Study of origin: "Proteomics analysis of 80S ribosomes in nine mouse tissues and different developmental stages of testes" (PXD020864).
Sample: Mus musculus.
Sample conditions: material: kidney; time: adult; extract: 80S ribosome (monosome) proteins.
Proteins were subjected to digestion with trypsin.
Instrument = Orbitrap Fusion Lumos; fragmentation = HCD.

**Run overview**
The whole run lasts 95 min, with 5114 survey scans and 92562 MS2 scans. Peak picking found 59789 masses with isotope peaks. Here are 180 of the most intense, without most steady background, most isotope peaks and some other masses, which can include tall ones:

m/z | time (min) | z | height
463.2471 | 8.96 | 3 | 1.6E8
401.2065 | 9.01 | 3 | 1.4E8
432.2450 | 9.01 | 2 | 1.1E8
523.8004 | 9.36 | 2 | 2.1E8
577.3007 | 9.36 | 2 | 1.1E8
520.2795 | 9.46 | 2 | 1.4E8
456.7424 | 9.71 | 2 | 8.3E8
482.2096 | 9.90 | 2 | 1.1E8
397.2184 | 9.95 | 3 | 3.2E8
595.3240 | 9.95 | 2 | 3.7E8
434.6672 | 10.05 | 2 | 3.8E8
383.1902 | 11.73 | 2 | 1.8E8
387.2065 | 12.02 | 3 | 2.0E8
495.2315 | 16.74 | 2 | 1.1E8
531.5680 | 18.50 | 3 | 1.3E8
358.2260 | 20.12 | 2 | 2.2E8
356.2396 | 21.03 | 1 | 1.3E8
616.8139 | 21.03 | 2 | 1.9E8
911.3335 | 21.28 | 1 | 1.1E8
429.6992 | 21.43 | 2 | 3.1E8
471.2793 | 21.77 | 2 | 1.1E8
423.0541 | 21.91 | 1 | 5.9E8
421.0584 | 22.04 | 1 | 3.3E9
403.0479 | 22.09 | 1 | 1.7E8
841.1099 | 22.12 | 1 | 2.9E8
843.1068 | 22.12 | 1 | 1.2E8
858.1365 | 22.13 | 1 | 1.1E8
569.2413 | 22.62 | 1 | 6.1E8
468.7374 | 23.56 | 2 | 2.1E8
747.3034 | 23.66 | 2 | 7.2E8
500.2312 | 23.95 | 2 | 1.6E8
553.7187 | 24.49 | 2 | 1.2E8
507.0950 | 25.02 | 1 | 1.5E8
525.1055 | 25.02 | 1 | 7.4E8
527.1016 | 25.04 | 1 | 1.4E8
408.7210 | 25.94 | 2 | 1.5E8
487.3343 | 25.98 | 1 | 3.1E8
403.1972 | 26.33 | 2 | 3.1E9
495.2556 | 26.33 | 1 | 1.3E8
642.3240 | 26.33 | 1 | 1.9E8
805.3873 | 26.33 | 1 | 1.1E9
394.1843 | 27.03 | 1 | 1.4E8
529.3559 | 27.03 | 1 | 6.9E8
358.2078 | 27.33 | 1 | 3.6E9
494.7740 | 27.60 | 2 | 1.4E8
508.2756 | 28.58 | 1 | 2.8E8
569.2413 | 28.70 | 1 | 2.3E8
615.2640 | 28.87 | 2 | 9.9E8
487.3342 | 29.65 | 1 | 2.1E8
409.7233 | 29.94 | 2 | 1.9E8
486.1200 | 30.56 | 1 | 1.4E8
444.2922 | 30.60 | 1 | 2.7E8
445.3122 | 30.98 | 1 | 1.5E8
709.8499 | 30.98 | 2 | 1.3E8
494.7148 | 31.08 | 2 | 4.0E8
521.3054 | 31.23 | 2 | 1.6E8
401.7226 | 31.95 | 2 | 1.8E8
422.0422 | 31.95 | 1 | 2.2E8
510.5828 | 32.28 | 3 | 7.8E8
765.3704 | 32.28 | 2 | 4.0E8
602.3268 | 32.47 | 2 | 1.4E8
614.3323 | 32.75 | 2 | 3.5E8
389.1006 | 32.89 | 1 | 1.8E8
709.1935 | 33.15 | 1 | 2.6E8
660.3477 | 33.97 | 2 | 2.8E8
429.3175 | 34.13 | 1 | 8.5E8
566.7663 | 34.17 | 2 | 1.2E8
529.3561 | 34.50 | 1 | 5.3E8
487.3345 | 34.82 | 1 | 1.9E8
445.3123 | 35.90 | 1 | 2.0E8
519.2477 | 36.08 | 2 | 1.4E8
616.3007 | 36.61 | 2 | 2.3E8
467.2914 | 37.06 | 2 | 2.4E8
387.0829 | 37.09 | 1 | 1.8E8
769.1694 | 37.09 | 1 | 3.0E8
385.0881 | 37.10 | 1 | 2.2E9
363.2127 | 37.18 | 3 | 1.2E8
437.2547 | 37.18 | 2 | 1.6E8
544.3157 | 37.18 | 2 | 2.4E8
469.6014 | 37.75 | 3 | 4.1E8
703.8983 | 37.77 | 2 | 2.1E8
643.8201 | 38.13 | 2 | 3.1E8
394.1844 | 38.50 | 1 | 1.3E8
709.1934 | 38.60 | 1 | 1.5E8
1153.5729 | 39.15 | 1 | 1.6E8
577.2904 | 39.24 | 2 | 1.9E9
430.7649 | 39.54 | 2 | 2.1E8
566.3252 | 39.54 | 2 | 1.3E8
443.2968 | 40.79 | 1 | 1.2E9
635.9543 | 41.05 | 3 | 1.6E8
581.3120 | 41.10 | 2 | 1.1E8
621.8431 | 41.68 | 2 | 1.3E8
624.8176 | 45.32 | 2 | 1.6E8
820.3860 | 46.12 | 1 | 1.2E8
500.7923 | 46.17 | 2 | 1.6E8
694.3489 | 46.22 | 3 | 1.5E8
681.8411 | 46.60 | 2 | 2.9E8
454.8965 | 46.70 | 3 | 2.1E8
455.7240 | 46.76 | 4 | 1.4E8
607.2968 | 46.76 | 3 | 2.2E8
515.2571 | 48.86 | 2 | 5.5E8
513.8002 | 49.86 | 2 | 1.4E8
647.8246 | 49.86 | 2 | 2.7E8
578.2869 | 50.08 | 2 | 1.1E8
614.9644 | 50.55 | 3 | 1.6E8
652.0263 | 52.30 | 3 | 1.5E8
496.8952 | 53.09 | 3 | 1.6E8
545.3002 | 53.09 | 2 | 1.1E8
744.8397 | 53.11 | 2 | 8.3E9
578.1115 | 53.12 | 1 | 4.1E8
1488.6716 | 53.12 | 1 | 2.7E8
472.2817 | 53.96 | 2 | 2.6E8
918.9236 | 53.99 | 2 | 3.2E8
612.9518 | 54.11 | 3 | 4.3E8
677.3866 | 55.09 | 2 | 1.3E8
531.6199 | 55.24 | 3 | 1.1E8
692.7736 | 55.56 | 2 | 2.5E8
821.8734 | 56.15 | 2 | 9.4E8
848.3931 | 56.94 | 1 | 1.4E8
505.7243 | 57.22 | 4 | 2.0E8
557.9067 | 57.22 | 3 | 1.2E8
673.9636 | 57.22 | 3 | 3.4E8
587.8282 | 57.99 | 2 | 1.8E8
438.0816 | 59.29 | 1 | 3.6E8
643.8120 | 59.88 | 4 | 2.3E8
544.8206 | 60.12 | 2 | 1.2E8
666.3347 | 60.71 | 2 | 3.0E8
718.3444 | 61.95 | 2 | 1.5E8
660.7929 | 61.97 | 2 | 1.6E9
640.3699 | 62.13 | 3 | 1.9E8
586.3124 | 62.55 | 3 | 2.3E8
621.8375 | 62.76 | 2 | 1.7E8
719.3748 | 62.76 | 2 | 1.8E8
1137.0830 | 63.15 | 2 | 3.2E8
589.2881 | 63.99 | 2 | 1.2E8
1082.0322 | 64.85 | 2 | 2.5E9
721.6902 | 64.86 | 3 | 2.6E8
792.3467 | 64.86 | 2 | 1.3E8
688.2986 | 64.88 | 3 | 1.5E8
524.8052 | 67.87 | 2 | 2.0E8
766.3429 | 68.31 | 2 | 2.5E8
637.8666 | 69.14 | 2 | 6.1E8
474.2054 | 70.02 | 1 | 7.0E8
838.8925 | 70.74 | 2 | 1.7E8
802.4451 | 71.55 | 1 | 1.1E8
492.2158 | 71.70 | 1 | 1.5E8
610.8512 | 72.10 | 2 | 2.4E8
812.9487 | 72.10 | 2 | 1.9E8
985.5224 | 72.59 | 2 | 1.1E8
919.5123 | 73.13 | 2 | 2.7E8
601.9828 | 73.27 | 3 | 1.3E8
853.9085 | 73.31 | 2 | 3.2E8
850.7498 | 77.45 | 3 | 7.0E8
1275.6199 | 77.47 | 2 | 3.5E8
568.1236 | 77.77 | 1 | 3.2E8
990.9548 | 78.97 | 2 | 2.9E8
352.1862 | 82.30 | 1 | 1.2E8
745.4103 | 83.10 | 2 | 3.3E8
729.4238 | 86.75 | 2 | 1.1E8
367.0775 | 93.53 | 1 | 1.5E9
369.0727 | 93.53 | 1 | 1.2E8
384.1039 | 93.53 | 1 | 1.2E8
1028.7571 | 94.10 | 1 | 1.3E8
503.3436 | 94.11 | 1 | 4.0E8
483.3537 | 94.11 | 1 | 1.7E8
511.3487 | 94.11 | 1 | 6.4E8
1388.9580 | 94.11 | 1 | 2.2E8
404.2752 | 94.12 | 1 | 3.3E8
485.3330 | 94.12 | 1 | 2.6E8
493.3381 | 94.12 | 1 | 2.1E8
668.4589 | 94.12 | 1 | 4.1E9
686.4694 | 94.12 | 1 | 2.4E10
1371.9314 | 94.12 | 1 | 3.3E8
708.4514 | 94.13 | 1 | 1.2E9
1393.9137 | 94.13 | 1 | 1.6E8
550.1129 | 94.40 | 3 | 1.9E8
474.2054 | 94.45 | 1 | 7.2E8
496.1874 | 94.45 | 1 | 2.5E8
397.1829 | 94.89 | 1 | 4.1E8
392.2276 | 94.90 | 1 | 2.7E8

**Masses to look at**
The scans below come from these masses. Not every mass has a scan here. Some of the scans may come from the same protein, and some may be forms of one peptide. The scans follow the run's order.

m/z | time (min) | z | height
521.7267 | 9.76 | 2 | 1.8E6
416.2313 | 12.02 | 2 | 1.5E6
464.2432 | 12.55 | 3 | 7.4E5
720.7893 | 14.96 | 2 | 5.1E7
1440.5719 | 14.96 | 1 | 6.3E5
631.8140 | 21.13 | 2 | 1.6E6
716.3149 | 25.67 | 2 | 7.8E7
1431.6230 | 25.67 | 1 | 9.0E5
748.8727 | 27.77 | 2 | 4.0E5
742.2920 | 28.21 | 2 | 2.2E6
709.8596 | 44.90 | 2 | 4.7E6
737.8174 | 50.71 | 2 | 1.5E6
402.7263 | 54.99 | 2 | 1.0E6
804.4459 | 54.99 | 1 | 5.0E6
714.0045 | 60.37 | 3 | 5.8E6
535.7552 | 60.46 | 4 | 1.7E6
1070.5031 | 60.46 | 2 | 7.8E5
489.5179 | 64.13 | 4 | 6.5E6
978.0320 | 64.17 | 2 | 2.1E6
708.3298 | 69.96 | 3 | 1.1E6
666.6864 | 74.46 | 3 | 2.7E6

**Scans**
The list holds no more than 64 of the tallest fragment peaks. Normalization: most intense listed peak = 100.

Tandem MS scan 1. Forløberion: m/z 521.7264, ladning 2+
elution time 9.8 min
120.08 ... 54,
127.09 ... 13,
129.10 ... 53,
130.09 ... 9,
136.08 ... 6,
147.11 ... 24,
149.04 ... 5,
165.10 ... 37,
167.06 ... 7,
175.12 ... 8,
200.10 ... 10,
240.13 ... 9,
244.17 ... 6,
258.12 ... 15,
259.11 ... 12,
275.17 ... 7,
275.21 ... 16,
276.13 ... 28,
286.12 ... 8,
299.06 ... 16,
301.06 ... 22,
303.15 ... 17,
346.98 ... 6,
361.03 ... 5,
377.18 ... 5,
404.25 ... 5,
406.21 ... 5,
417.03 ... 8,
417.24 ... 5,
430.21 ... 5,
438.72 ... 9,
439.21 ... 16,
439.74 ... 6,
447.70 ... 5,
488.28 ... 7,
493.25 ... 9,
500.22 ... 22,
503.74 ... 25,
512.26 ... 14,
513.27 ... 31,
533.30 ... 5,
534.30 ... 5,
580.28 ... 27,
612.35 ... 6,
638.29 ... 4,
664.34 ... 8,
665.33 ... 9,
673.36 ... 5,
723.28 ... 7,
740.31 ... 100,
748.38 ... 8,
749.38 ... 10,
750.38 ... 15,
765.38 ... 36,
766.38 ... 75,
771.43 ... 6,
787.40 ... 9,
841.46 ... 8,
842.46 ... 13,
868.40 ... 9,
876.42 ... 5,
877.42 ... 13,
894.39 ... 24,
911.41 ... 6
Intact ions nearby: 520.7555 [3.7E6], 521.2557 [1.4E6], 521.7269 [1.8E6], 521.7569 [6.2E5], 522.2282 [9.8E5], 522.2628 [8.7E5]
Interpretation: MK[Carbamyl]C[Carbamidomethyl]SSMQK
ID confidence: 0.85
Could also be: [Carbamyl]-MKC[Carbamidomethyl]SSMQK - 0.05
From: Albumin (Alb, P07724)
Annotated peaks under the best match: 147.11 is y1, 275.17 is y2, 406.21 is y3, 493.25 is y4, 580.28 is y5, 740.31 is y6, 911.41 is y7, 303.15 is b2, 129.10 is y1-H2O, 130.09 is y1-NH3, 723.28 is y6-NH3, 894.39 is y7-NH3, 286.12 is b2-NH3

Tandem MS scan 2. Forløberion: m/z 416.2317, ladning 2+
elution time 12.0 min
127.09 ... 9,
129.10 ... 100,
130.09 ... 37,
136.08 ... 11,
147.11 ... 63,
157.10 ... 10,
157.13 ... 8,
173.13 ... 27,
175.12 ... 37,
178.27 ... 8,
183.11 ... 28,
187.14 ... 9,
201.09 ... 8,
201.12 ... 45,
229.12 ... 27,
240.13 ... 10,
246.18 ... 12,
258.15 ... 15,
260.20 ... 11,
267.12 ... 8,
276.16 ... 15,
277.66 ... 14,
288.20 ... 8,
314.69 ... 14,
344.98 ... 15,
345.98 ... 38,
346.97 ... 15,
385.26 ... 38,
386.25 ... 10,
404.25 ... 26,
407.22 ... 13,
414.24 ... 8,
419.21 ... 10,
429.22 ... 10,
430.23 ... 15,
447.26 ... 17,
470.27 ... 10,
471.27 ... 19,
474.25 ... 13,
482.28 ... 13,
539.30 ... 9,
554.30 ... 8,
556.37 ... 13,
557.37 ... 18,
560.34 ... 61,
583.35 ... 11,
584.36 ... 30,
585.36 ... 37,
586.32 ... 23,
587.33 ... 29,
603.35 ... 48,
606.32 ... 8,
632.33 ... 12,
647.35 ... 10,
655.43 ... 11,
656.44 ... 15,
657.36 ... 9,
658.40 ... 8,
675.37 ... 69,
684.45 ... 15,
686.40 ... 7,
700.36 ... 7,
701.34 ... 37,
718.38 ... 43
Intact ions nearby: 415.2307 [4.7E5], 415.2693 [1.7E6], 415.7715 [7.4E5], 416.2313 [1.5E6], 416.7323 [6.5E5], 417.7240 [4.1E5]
Interpretation: LDGVK[Carbamyl]EK
ID confidence: 0.90
Could also be: -
From: Albumin (Alb, P07724)
Annotated peaks: 147.11 is y1, 276.16 is y2, 447.26 is y3, 603.35 is y5, 718.38 is y6, 229.12 is b2, 129.10 is y1-H2O, 130.09 is y1-NH3, 430.23 is y3-NH3, 586.32 is y5-NH3, 700.36 is y6-H2O, 701.34 is y6-NH3, 201.12 is a2, 258.15 is a3

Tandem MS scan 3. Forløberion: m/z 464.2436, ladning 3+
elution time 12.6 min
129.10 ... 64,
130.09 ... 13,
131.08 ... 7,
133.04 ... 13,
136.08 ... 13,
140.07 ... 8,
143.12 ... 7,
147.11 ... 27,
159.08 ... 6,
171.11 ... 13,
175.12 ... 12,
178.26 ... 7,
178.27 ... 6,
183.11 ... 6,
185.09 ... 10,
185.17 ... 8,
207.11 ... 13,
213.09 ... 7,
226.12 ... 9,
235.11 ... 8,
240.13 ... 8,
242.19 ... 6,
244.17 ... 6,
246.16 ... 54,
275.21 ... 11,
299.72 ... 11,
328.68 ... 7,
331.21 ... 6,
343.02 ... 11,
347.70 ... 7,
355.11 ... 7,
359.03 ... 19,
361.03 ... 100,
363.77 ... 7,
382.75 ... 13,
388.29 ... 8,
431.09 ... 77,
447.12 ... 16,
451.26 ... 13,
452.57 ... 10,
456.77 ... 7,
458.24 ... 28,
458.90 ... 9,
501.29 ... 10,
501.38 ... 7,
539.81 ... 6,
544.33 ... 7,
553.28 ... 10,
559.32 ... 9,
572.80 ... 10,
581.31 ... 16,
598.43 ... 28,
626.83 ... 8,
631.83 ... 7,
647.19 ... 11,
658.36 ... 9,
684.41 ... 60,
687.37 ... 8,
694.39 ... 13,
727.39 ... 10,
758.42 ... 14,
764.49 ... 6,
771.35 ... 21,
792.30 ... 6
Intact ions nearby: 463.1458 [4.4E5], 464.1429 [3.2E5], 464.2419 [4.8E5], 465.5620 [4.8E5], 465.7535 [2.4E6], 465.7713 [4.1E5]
Interpretation: QTC[Carbamidomethyl]C[Carbamidomethyl]DKPLLKK
ID confidence: 0.99
Could also be: -
From: Albumin (Alb, P07724)
Annotated peaks: 147.11 is y1, 275.21 is y2, 388.29 is y3, 501.38 is y4, 598.43 is y5, 299.72 is y5 2+, 363.77 is y6 2+, 501.29 is y8 2+, 581.31 is y9 2+, 631.83 is y10 2+, 129.10 is y1-H2O, 130.09 is y1-NH3, 572.80 is y9-NH3 2+, 213.09 is b2-NH3, 647.19 is b5-H2O, 458.24 is precursor-H2O 3+, 133.04 is immonium C(cam)

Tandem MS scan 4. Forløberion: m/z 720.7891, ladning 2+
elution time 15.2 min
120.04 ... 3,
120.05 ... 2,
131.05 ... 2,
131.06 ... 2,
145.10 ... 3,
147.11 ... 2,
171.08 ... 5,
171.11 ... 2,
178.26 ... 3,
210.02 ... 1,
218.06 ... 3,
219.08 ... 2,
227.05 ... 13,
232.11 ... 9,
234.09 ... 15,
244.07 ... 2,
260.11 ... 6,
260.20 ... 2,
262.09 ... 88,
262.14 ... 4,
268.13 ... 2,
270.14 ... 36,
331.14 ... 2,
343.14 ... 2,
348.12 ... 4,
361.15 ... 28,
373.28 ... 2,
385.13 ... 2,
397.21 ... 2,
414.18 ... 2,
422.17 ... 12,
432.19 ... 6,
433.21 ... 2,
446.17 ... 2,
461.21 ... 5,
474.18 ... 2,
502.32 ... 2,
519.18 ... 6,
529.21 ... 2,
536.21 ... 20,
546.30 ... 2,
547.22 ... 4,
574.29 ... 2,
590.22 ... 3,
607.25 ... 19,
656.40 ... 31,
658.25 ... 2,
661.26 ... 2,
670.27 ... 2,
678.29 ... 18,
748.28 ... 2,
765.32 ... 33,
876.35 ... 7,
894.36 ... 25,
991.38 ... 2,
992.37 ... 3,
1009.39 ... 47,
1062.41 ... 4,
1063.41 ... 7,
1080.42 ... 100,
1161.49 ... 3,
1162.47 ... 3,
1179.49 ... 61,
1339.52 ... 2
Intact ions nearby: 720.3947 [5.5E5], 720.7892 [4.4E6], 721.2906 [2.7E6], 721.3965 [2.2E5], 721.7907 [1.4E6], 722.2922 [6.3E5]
Interpretation: TC[Carbamidomethyl]VADESAANC[Carbamidomethyl]DK
ID confidence: 0.99
Could also be: -
From: Albumin (Alb, P07724)
Annotated peaks: 147.11 is y1, 262.14 is y2, 422.17 is y3, 536.21 is y4, 607.25 is y5, 678.29 is y6, 765.32 is y7, 894.36 is y8, 1009.39 is y9, 1080.42 is y10, 1179.49 is y11, 1339.52 is y12, 670.27 is y12 2+, 262.09 is b2, 361.15 is b3, 432.19 is b4, 547.22 is b5, 519.18 is y4-NH3, 590.22 is y5-NH3, 661.26 is y6-NH3, 876.35 is y8-H2O, 991.38 is y9-H2O, 1062.41 is y10-H2O, 1161.49 is y11-H2O, 1162.47 is y11-NH3, 244.07 is b2-H2O, 343.14 is b3-H2O, 414.18 is b4-H2O, 529.21 is b5-H2O, 658.25 is b6-H2O, 234.09 is a2, 171.11 is internal VA, 232.11 is internal C[Carbamidomethyl]V-CO, 260.11 is internal C[Carbamidomethyl]V, 331.14 is internal C[Carbamidomethyl]VA

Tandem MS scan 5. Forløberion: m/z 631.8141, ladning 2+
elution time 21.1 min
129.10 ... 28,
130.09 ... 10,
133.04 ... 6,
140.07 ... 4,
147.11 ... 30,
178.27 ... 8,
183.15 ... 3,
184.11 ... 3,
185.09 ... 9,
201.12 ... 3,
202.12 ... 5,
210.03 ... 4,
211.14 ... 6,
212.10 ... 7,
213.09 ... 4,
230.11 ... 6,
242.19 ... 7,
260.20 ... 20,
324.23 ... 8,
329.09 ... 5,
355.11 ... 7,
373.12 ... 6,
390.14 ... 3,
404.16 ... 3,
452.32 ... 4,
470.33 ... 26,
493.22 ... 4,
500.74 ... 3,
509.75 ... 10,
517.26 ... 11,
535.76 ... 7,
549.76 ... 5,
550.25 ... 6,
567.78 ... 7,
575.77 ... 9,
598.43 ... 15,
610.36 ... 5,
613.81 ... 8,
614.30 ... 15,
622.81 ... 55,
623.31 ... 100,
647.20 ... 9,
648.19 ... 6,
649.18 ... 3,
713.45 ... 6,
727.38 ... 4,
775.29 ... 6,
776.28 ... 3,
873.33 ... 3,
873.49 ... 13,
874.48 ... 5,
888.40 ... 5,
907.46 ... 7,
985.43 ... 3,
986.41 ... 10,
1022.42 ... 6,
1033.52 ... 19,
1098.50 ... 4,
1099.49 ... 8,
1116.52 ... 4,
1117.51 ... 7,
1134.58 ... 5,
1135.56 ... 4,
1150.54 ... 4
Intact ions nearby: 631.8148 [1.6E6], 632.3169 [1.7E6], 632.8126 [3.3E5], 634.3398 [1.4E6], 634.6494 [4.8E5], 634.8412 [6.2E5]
Compared with scan 3, this peptide measures about 128.10 Da lighter. Shared peaks include that scan's y1. Moved by the same mass, divided by the ion's charge: that scan's y3 to 260.20 (y2 here), y5 to 470.33 (y4 here), y9 2+ to 517.26 (y8 2+ here), y10 2+ to 567.78 (y9 2+ here).
Interpretation: QTC[Carbamidomethyl]C[Carbamidomethyl]DKPLLK
ID confidence: 0.99
Could also be: -
From: Albumin (Alb, P07724)
Annotated peaks: 147.11 is y1, 260.20 is y2, 470.33 is y4, 598.43 is y5, 713.45 is y6, 873.49 is y7, 1033.52 is y8, 517.26 is y8 2+, 1134.58 is y9, 567.78 is y9 2+, 230.11 is b2, 390.14 is b3, 1116.52 is b9, 129.10 is y1-H2O, 130.09 is y1-NH3, 242.19 is y2-H2O, 452.32 is y4-H2O, 212.10 is b2-H2O, 213.09 is b2-NH3, 373.12 is b3-NH3, 647.20 is b5-H2O, 775.29 is b6-H2O, 776.28 is b6-NH3, 873.33 is b7-NH3, 985.43 is b8-H2O, 986.41 is b8-NH3, 493.22 is b8-H2O 2+, 1098.50 is b9-H2O, 1099.49 is b9-NH3, 549.76 is b9-H2O 2+, 550.25 is b9-NH3 2+, 202.12 is a2, 622.81 is precursor-H2O 2+, 623.31 is precursor-NH3 2+, 183.15 is internal PL-CO, 211.14 is internal PL, 324.23 is internal PLL, 133.04 is immonium C(cam)

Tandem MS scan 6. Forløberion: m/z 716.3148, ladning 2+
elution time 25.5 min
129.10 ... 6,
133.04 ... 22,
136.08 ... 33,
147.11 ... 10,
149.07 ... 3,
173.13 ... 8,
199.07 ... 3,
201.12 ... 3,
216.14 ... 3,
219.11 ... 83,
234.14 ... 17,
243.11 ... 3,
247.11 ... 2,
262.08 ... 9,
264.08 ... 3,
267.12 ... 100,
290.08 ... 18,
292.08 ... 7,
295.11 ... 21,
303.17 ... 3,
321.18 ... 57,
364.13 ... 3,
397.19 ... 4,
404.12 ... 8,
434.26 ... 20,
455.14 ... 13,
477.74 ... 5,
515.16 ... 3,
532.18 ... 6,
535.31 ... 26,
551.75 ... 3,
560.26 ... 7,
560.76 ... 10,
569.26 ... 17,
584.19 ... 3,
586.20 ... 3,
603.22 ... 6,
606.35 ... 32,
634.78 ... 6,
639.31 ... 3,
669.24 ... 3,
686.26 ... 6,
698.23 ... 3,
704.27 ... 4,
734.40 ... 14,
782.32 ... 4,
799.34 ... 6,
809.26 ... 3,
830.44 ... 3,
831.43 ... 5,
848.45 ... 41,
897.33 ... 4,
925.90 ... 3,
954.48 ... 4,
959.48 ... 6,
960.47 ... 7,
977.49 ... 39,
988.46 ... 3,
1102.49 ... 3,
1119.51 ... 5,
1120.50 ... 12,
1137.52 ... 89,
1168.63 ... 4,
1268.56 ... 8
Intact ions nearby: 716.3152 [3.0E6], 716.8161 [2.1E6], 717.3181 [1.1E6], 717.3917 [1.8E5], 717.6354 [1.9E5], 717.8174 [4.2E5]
Interpretation: YMC[Carbamidomethyl]ENQATISSK
ID confidence: 0.99
Could also be: -
From: Albumin (Alb, P07724)
Annotated peaks: 147.11 is y1, 234.14 is y2, 321.18 is y3, 434.26 is y4, 535.31 is y5, 606.35 is y6, 734.40 is y7, 848.45 is y8, 977.49 is y9, 1137.52 is y10, 569.26 is y10 2+, 1268.56 is y11, 634.78 is y11 2+, 295.11 is b2, 455.14 is b3, 584.19 is b4, 698.23 is b5, 129.10 is y1-H2O, 216.14 is y2-H2O, 303.17 is y3-H2O, 830.44 is y8-H2O, 831.43 is y8-NH3, 959.48 is y9-H2O, 960.47 is y9-NH3, 1119.51 is y10-H2O, 1120.50 is y10-NH3, 560.26 is y10-H2O 2+, 560.76 is y10-NH3 2+, 809.26 is b6-NH3, 267.12 is a2, 173.13 is internal IS-CO, 201.12 is internal IS, 243.11 is internal NQ, 262.08 is internal C[Carbamidomethyl]E-CO, 264.08 is internal MC[Carbamidomethyl]-CO, 290.08 is internal C[Carbamidomethyl]E, 292.08 is internal MC[Carbamidomethyl], 404.12 is internal C[Carbamidomethyl]EN, 532.18 is internal C[Carbamidomethyl]ENQ, 133.04 is immonium C(cam), 136.08 is immonium Y

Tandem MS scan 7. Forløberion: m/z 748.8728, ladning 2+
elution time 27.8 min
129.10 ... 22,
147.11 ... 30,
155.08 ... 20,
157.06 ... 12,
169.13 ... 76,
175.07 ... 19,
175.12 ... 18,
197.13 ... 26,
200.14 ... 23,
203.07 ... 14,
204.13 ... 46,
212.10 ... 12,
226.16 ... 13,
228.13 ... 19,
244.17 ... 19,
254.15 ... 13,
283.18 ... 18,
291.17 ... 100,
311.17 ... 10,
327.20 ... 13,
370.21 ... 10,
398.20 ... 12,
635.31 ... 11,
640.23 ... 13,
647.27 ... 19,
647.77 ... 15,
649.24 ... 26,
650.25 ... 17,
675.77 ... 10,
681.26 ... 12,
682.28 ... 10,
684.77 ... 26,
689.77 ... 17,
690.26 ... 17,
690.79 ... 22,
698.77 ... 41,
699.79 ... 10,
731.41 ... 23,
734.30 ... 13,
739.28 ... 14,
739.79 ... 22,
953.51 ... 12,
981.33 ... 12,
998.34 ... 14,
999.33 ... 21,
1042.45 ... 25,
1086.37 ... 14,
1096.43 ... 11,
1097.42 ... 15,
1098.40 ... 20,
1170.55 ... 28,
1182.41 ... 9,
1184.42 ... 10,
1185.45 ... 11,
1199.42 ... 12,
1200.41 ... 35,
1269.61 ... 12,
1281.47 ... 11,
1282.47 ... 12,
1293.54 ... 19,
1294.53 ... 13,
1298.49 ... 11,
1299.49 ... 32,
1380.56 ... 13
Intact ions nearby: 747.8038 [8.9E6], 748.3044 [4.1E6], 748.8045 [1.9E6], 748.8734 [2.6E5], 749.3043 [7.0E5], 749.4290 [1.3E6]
Interpretation: NLVKTNC[Carbamidomethyl]DLYEK
ID confidence: 0.90
Could also be: -
From: Albumin (Alb, P07724)
Annotated peaks: 147.11 is y1, 1042.45 is y8, 1170.55 is y9, 1269.61 is y10, 635.31 is y10 2+, 228.13 is b2, 327.20 is b3, 129.10 is y1-H2O, 200.14 is a2

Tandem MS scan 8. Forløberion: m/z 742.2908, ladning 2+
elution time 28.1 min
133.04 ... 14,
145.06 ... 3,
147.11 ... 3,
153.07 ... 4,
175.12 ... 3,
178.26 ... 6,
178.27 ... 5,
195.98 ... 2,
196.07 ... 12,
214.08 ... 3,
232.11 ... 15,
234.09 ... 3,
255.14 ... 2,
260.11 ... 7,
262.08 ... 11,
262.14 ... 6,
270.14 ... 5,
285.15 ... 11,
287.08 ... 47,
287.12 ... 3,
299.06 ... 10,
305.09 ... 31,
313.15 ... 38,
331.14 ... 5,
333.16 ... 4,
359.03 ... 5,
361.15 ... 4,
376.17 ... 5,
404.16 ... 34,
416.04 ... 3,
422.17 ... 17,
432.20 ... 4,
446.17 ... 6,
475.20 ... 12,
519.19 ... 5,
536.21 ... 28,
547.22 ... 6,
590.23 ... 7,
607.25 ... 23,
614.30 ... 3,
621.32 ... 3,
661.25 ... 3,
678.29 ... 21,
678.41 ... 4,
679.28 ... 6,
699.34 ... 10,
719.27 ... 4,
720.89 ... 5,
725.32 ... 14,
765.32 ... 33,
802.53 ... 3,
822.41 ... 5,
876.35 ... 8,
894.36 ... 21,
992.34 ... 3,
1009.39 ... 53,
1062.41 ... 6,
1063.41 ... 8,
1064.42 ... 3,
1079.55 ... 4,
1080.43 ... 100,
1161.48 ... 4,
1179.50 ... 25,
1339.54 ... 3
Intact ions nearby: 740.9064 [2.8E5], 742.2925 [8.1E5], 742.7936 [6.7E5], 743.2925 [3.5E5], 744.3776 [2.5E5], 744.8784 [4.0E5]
Compared with scan 4, the neutral mass is about 43.00 Da heavier. The peaks in common include that scan's y5, y6, y7, y8, y9, y10, y11 and y12. Shifted by that mass: scan 4's b2 to 305.09, b3 to 404.16, b4 to 475.20, b5 to 590.23.
Interpretation: [Carbamyl]-TC[Carbamidomethyl]VADESAANC[Carbamidomethyl]DK
ID confidence: 0.90
Could also be: -
From: Albumin (Alb, P07724)
Annotated peaks: 147.11 is y1, 262.14 is y2, 422.17 is y3, 536.21 is y4, 607.25 is y5, 678.29 is y6, 765.32 is y7, 894.36 is y8, 1009.39 is y9, 1080.43 is y10, 1179.50 is y11, 1339.54 is y12, 145.06 is b1, 305.09 is b2, 404.16 is b3, 475.20 is b4, 590.23 is b5, 719.27 is b6, 1062.41 is b10, 519.19 is y4-NH3, 876.35 is y8-H2O, 1063.41 is y10-NH3, 1161.48 is y11-H2O, 287.08 is b2-H2O, 376.17 is a3, 232.11 is internal C[Carbamidomethyl]V-CO, 260.11 is internal C[Carbamidomethyl]V, 331.14 is internal C[Carbamidomethyl]VA, 446.17 is internal C[Carbamidomethyl]VAD, 133.04 is immonium C(cam)

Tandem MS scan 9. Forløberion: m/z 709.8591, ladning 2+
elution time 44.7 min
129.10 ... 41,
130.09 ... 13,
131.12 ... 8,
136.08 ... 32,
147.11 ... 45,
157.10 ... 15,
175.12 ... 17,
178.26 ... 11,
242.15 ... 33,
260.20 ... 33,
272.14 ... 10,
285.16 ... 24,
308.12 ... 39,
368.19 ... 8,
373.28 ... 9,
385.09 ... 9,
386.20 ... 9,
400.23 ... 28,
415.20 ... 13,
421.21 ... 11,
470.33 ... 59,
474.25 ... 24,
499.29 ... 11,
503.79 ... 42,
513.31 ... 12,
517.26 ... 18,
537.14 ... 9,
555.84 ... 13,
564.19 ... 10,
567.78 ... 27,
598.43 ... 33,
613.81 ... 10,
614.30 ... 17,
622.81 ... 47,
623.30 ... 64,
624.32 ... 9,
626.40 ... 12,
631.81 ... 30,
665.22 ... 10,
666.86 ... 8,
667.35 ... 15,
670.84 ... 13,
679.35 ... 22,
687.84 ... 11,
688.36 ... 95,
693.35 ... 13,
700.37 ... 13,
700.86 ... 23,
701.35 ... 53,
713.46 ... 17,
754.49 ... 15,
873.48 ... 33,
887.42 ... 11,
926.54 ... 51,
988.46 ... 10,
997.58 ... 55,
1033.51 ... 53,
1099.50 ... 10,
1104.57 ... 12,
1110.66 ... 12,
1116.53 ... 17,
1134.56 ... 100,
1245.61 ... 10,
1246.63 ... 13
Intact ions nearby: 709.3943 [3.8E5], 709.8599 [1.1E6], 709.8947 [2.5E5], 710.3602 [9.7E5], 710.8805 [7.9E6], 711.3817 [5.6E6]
Compared with scan 5, this peptide measures about 156.09 Da heavier. Shared peaks include scan 5's y4, y5, y6, y7, y8, y8 2+, y9 and y9 2+. Moved by the same mass: that scan's b2 to 386.20 (b3 here).
Interpretation: [Carbamyl]-LQTC[Carbamidomethyl]C[Carbamidomethyl]DKPLLK
ID confidence: 0.90
Could also be: -
From: Albumin (Alb, P07724)
Annotated peaks: 147.11 is y1, 260.20 is y2, 373.28 is y3, 470.33 is y4, 598.43 is y5, 713.46 is y6, 873.48 is y7, 1033.51 is y8, 517.26 is y8 2+, 1134.56 is y9, 567.78 is y9 2+, 631.81 is y10 2+, 157.10 is b1, 285.16 is b2, 386.20 is b3, 130.09 is y1-NH3, 622.81 is y10-H2O 2+, 623.30 is y10-NH3 2+, 368.19 is b3-H2O, 129.10 is a1, 700.86 is precursor-H2O 2+, 701.35 is precursor-NH3 2+, 537.14 is internal TC[Carbamidomethyl]C[Carbamidomethyl]D, 564.19 is internal C[Carbamidomethyl]C[Carbamidomethyl]DK

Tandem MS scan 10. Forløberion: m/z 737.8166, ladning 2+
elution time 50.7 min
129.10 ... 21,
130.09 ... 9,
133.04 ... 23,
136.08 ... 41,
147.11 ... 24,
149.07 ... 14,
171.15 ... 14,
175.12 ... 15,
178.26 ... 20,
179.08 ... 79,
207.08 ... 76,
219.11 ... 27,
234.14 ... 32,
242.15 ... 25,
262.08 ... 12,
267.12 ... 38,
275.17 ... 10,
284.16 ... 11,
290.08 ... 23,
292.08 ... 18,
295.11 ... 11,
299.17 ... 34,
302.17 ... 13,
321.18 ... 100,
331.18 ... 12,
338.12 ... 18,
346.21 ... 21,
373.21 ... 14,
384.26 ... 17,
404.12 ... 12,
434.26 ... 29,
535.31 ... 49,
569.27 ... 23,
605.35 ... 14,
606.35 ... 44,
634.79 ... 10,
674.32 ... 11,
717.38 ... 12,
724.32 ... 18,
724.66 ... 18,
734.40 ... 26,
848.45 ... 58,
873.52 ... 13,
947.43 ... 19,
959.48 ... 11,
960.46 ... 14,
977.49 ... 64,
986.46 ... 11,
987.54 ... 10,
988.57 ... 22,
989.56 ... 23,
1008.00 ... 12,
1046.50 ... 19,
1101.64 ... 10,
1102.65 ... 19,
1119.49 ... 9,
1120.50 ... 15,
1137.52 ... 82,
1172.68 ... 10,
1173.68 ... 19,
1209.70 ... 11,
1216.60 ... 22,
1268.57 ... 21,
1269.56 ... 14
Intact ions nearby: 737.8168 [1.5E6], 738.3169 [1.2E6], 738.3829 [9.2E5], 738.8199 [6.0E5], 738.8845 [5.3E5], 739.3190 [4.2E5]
Compared with scan 6, this peptide measures about 43.00 Da heavier. The peaks in common include scan 6's y6, y7, y8, y9, y10, y10 2+, y11 and y11 2+. Moved by the same mass: scan 6's b2 to 338.12.
Interpretation: [Carbamyl]-YMC[Carbamidomethyl]ENQATISSK
ID confidence: 0.80
Could also be: -
From: Albumin (Alb, P07724), if the peptide is right
Annotated peaks: 147.11 is y1, 234.14 is y2, 321.18 is y3, 434.26 is y4, 535.31 is y5, 606.35 is y6, 734.40 is y7, 848.45 is y8, 977.49 is y9, 1137.52 is y10, 569.27 is y10 2+, 1268.57 is y11, 634.79 is y11 2+, 207.08 is b1, 338.12 is b2, 129.10 is y1-H2O, 130.09 is y1-NH3, 717.38 is y7-NH3, 959.48 is y9-H2O, 960.46 is y9-NH3, 1120.50 is y10-NH3, 179.08 is a1, 262.08 is internal C[Carbamidomethyl]E-CO, 284.16 is internal TIS-H2O, 290.08 is internal C[Carbamidomethyl]E, 292.08 is internal MC[Carbamidomethyl], 302.17 is internal TIS, 373.21 is internal ATIS, 404.12 is internal C[Carbamidomethyl]EN, 133.04 is immonium C(cam), 136.08 is immonium Y

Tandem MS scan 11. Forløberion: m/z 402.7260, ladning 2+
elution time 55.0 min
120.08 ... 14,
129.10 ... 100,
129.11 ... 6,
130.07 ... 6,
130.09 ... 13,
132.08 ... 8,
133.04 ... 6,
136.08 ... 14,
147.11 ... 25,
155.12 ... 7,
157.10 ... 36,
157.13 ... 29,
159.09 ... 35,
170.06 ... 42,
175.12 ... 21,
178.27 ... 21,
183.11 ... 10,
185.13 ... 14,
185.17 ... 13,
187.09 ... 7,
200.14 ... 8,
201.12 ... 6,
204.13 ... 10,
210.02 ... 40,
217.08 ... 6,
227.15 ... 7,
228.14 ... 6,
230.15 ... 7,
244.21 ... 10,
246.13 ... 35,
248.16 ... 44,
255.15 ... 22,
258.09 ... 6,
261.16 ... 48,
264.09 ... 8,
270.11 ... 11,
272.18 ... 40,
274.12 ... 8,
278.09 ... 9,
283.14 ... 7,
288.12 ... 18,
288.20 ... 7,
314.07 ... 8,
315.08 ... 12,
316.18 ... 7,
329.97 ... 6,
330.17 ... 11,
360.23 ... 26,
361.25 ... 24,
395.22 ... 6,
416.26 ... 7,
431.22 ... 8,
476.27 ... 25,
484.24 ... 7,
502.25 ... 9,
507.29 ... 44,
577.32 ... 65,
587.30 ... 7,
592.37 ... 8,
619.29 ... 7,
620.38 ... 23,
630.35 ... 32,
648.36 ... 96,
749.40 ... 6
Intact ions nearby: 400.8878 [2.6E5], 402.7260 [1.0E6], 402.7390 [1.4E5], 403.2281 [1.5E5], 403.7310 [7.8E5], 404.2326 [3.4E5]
Interpretation: [Carbamyl]-LATDLTK
ID confidence: 0.90
Could also be: -
From: Albumin (Alb, P07724)
Annotated peaks: 147.11 is y1, 248.16 is y2, 361.25 is y3, 476.27 is y4, 577.32 is y5, 648.36 is y6, 157.10 is b1, 228.14 is b2, 130.09 is y1-NH3, 230.15 is y2-H2O, 630.35 is y6-H2O, 129.10 is a1, 200.14 is a2, 270.11 is internal ATD-H2O, 288.12 is internal ATD, 330.17 is internal TDL, 431.22 is internal TDLT

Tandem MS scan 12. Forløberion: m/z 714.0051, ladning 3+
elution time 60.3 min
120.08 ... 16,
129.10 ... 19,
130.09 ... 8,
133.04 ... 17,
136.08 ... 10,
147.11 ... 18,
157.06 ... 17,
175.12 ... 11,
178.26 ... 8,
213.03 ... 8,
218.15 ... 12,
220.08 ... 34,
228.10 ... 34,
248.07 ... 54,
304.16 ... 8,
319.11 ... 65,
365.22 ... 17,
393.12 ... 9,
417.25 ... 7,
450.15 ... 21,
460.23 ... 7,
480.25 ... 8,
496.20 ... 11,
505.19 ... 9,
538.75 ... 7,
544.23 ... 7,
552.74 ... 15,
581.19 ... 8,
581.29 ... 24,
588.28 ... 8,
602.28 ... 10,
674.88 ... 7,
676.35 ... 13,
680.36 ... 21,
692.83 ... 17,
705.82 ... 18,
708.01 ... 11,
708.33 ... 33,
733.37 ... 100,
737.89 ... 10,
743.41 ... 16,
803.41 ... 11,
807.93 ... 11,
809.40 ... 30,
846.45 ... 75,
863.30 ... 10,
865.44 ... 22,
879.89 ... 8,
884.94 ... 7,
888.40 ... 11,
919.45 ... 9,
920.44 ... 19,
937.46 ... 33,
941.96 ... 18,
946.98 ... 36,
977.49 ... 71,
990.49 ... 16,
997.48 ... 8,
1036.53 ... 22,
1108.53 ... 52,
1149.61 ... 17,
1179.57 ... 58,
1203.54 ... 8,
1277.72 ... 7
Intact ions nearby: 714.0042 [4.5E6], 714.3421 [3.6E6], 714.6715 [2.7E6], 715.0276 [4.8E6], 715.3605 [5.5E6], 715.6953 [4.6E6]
Interpretation: C[Carbamidomethyl]SYDEHAKLVQEVTDFAK
ID confidence: 0.99
Could also be: -
From: Albumin (Alb, P07724)
Annotated peaks: 147.11 is y1, 218.15 is y2, 365.22 is y3, 480.25 is y4, 581.29 is y5, 680.36 is y6, 809.40 is y7, 937.46 is y8, 1036.53 is y9, 1149.61 is y10, 1277.72 is y11, 674.88 is y12 2+, 743.41 is y13 2+, 807.93 is y14 2+, 865.44 is y15 2+, 946.98 is y16 2+, 990.49 is y17 2+, 248.07 is b2, 863.30 is b7, 496.20 is b8 2+, 552.74 is b9 2+, 1203.54 is b10, 602.28 is b10 2+, 888.40 is b15 2+, 129.10 is y1-H2O, 130.09 is y1-NH3, 919.45 is y8-H2O, 920.44 is y8-NH3, 460.23 is y8-H2O 2+, 393.12 is b3-H2O, 544.23 is b9-NH3 2+, 879.89 is b15-NH3 2+, 133.04 is a1, 220.08 is a2, 708.01 is precursor-H2O 3+, 708.33 is precursor-NH3 3+, 120.08 is immonium F, 136.08 is immonium Y
Probably mixed in: SC[Carbamidomethyl]AMMLGC[Carbamidomethyl]VIER (2+, m/z 713.82): 175.12 is y1, 304.16 is y2, 319.11 is b3, 417.25 is y3, 450.15 is b4, 581.19 is b5, 733.37 is y6, 846.45 is y7, 977.49 is y8, 1108.53 is y9, 1179.57 is y10

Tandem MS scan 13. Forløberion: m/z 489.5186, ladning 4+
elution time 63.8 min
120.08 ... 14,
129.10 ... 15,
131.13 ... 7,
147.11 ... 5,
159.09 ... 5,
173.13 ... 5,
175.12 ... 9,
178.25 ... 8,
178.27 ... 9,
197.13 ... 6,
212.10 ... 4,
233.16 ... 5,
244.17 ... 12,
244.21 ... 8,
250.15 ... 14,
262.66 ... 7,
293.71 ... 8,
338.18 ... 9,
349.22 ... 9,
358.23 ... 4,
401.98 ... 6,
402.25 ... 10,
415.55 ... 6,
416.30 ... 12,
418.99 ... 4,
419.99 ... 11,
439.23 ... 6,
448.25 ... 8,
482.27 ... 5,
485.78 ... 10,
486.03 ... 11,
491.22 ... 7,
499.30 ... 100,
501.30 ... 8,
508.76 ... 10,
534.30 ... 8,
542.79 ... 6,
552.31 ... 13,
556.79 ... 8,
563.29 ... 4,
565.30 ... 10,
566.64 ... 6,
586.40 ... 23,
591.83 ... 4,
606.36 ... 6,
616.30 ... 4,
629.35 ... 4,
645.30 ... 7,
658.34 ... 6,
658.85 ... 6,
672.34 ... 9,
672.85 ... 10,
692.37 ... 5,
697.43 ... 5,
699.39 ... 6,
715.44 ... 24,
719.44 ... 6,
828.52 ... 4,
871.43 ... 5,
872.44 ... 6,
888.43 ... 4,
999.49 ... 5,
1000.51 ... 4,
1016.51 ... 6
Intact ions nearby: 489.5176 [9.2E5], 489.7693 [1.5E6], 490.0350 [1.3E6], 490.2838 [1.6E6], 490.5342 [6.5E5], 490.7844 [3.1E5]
Interpretation: SLHTLFGDKLC[Carbamidomethyl]AIPNLR
ID confidence: 0.99
Could also be: -
From: Albumin (Alb, P07724)
Annotated peaks: 175.12 is y1, 402.25 is y3, 499.30 is y4, 250.15 is y4 2+, 338.18 is b3, 439.23 is b4, 552.31 is b5, 699.39 is b6, 871.43 is b8, 672.34 is b12 2+, 482.27 is y4-NH3, 534.30 is b5-H2O, 173.13 is a2, 120.08 is immonium F, 672.85 is b12 2+ isotope

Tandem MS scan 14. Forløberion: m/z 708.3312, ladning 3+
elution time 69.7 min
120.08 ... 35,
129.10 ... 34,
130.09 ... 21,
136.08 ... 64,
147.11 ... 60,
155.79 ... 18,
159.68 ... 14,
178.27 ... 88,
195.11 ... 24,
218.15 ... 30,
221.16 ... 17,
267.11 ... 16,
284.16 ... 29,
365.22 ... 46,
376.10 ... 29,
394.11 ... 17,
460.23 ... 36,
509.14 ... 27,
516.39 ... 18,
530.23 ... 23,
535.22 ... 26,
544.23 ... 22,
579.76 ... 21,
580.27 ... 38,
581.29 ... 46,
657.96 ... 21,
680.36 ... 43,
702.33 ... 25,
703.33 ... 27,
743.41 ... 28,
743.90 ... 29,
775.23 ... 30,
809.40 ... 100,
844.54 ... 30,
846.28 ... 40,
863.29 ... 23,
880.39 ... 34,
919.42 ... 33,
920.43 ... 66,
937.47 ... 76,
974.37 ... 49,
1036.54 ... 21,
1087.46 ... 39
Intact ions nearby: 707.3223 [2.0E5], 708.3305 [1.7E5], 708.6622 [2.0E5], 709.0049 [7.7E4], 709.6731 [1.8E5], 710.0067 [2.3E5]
Against scan 12, the neutral mass is about 17.02 Da lighter. The peaks in common include scan 12's y2, y3, y5, y6, y7, y8, y9 and y13 2+. Moved by the same mass, divided by the ion's charge: scan 12's b7 to 846.28, b9 2+ to 544.23.
Interpretation: C[Pyro-carbamidomethyl]SYDEHAKLVQEVTDFAK
ID confidence: 0.70
Could also be: -
From: Albumin (Alb, P07724), if the peptide is right
Annotated peaks: 147.11 is y1, 218.15 is y2, 365.22 is y3, 581.29 is y5, 680.36 is y6, 809.40 is y7, 937.47 is y8, 1036.54 is y9, 743.41 is y13 2+, 394.11 is b3, 509.14 is b4, 775.23 is b6, 846.28 is b7, 974.37 is b8, 1087.46 is b9, 544.23 is b9 2+, 129.10 is y1-H2O, 130.09 is y1-NH3, 920.43 is y8-NH3, 460.23 is y8-H2O 2+, 376.10 is b3-H2O, 535.22 is b9-H2O 2+, 702.33 is precursor-H2O 3+, 267.11 is internal EH, 120.08 is immonium F, 136.08 is immonium Y

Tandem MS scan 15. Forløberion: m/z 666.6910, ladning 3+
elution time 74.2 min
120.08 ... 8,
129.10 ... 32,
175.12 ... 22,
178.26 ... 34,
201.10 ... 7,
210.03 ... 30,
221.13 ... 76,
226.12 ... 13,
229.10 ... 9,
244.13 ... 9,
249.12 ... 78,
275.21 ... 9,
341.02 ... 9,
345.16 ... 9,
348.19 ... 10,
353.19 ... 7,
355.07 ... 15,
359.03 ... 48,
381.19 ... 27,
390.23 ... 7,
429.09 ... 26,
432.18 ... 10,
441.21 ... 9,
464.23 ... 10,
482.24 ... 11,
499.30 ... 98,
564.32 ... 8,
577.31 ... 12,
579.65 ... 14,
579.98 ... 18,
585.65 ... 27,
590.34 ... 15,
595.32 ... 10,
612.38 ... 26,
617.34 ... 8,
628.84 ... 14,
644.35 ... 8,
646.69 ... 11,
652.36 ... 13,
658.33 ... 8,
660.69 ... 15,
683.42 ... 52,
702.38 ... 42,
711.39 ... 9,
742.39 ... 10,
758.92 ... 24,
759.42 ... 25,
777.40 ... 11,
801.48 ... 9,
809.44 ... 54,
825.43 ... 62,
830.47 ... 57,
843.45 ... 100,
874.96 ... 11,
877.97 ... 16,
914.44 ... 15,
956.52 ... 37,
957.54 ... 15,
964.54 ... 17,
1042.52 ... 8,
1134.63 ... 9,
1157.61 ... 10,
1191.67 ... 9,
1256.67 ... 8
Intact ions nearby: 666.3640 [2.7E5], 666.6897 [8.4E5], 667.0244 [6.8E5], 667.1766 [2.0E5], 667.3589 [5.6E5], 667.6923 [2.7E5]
Against scan 13, the neutral mass is about 43.01 Da heavier. Recurring here: that scan's y1 and y4. Shifted by that mass: scan 13's b3 to 381.19, b4 to 482.24, b5 to 595.32, b6 to 742.39, b8 to 914.44.
Interpretation: [Carbamyl]-SLHTLFGDKLC[Carbamidomethyl]AIPNLR
ID confidence: 0.85
Could also be: -
From: Albumin (Alb, P07724)
Annotated peaks: 175.12 is y1, 499.30 is y4, 612.38 is y5, 683.42 is y6, 843.45 is y7, 956.52 is y8, 1256.67 is y11, 628.84 is y11 2+, 702.38 is y12 2+, 758.92 is y13 2+, 809.44 is y14 2+, 877.97 is y15 2+, 585.65 is y15 3+, 244.13 is b2, 381.19 is b3, 482.24 is b4, 595.32 is b5, 742.39 is b6, 914.44 is b8, 1042.52 is b9, 658.33 is b11 2+, 226.12 is b2-H2O, 464.23 is b4-H2O, 577.31 is b5-H2O, 353.19 is a3, 660.69 is precursor-H2O 3+, 345.16 is internal LC[Carbamidomethyl]A, 120.08 is immonium F, 759.42 is y13 2+ isotope

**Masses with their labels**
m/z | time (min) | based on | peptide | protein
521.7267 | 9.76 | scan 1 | MK[Carbamyl]C[Carbamidomethyl]SSMQK (site uncertain) | Alb
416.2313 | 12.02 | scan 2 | LDGVK[Carbamyl]EK | Alb
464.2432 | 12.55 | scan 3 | QTC[Carbamidomethyl]C[Carbamidomethyl]DKPLLKK | Alb
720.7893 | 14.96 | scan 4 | TC[Carbamidomethyl]VADESAANC[Carbamidomethyl]DK | Alb
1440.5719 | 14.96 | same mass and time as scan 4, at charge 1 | TC[Carbamidomethyl]VADESAANC[Carbamidomethyl]DK | Alb
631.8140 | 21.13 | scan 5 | QTC[Carbamidomethyl]C[Carbamidomethyl]DKPLLK | Alb
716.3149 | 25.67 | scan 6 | YMC[Carbamidomethyl]ENQATISSK | Alb
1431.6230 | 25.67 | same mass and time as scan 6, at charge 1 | YMC[Carbamidomethyl]ENQATISSK | Alb
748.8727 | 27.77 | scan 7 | NLVKTNC[Carbamidomethyl]DLYEK | Alb
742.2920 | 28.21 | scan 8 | [Carbamyl]-TC[Carbamidomethyl]VADESAANC[Carbamidomethyl]DK | Alb
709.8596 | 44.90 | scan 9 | [Carbamyl]-LQTC[Carbamidomethyl]C[Carbamidomethyl]DKPLLK | Alb
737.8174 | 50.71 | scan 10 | [Carbamyl]-YMC[Carbamidomethyl]ENQATISSK (uncertain) | Alb, if the peptide is right
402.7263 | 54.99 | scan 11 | [Carbamyl]-LATDLTK | Alb
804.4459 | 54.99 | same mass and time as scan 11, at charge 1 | [Carbamyl]-LATDLTK | Alb
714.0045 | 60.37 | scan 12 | C[Carbamidomethyl]SYDEHAKLVQEVTDFAK | Alb
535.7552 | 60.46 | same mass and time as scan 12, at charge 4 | C[Carbamidomethyl]SYDEHAKLVQEVTDFAK | Alb
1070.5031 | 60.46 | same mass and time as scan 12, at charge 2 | C[Carbamidomethyl]SYDEHAKLVQEVTDFAK | Alb
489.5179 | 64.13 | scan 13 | SLHTLFGDKLC[Carbamidomethyl]AIPNLR | Alb
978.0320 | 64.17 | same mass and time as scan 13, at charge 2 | SLHTLFGDKLC[Carbamidomethyl]AIPNLR | Alb
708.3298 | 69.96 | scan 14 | C[Pyro-carbamidomethyl]SYDEHAKLVQEVTDFAK (uncertain) | Alb, if the peptide is right
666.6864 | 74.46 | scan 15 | [Carbamyl]-SLHTLFGDKLC[Carbamidomethyl]AIPNLR | Alb

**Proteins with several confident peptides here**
- Scans 1, 2, 3, 4, 5, 6, 7, 8, 9, 11, 12, 13 and 15: 11 peptides of Albumin (Alb, P07724). These scans cover residues 58-105, 206-212, 222-229, 258-264, 287-310 and 410-421 of its 608 residues. Scans 10 and 14 may belong here too.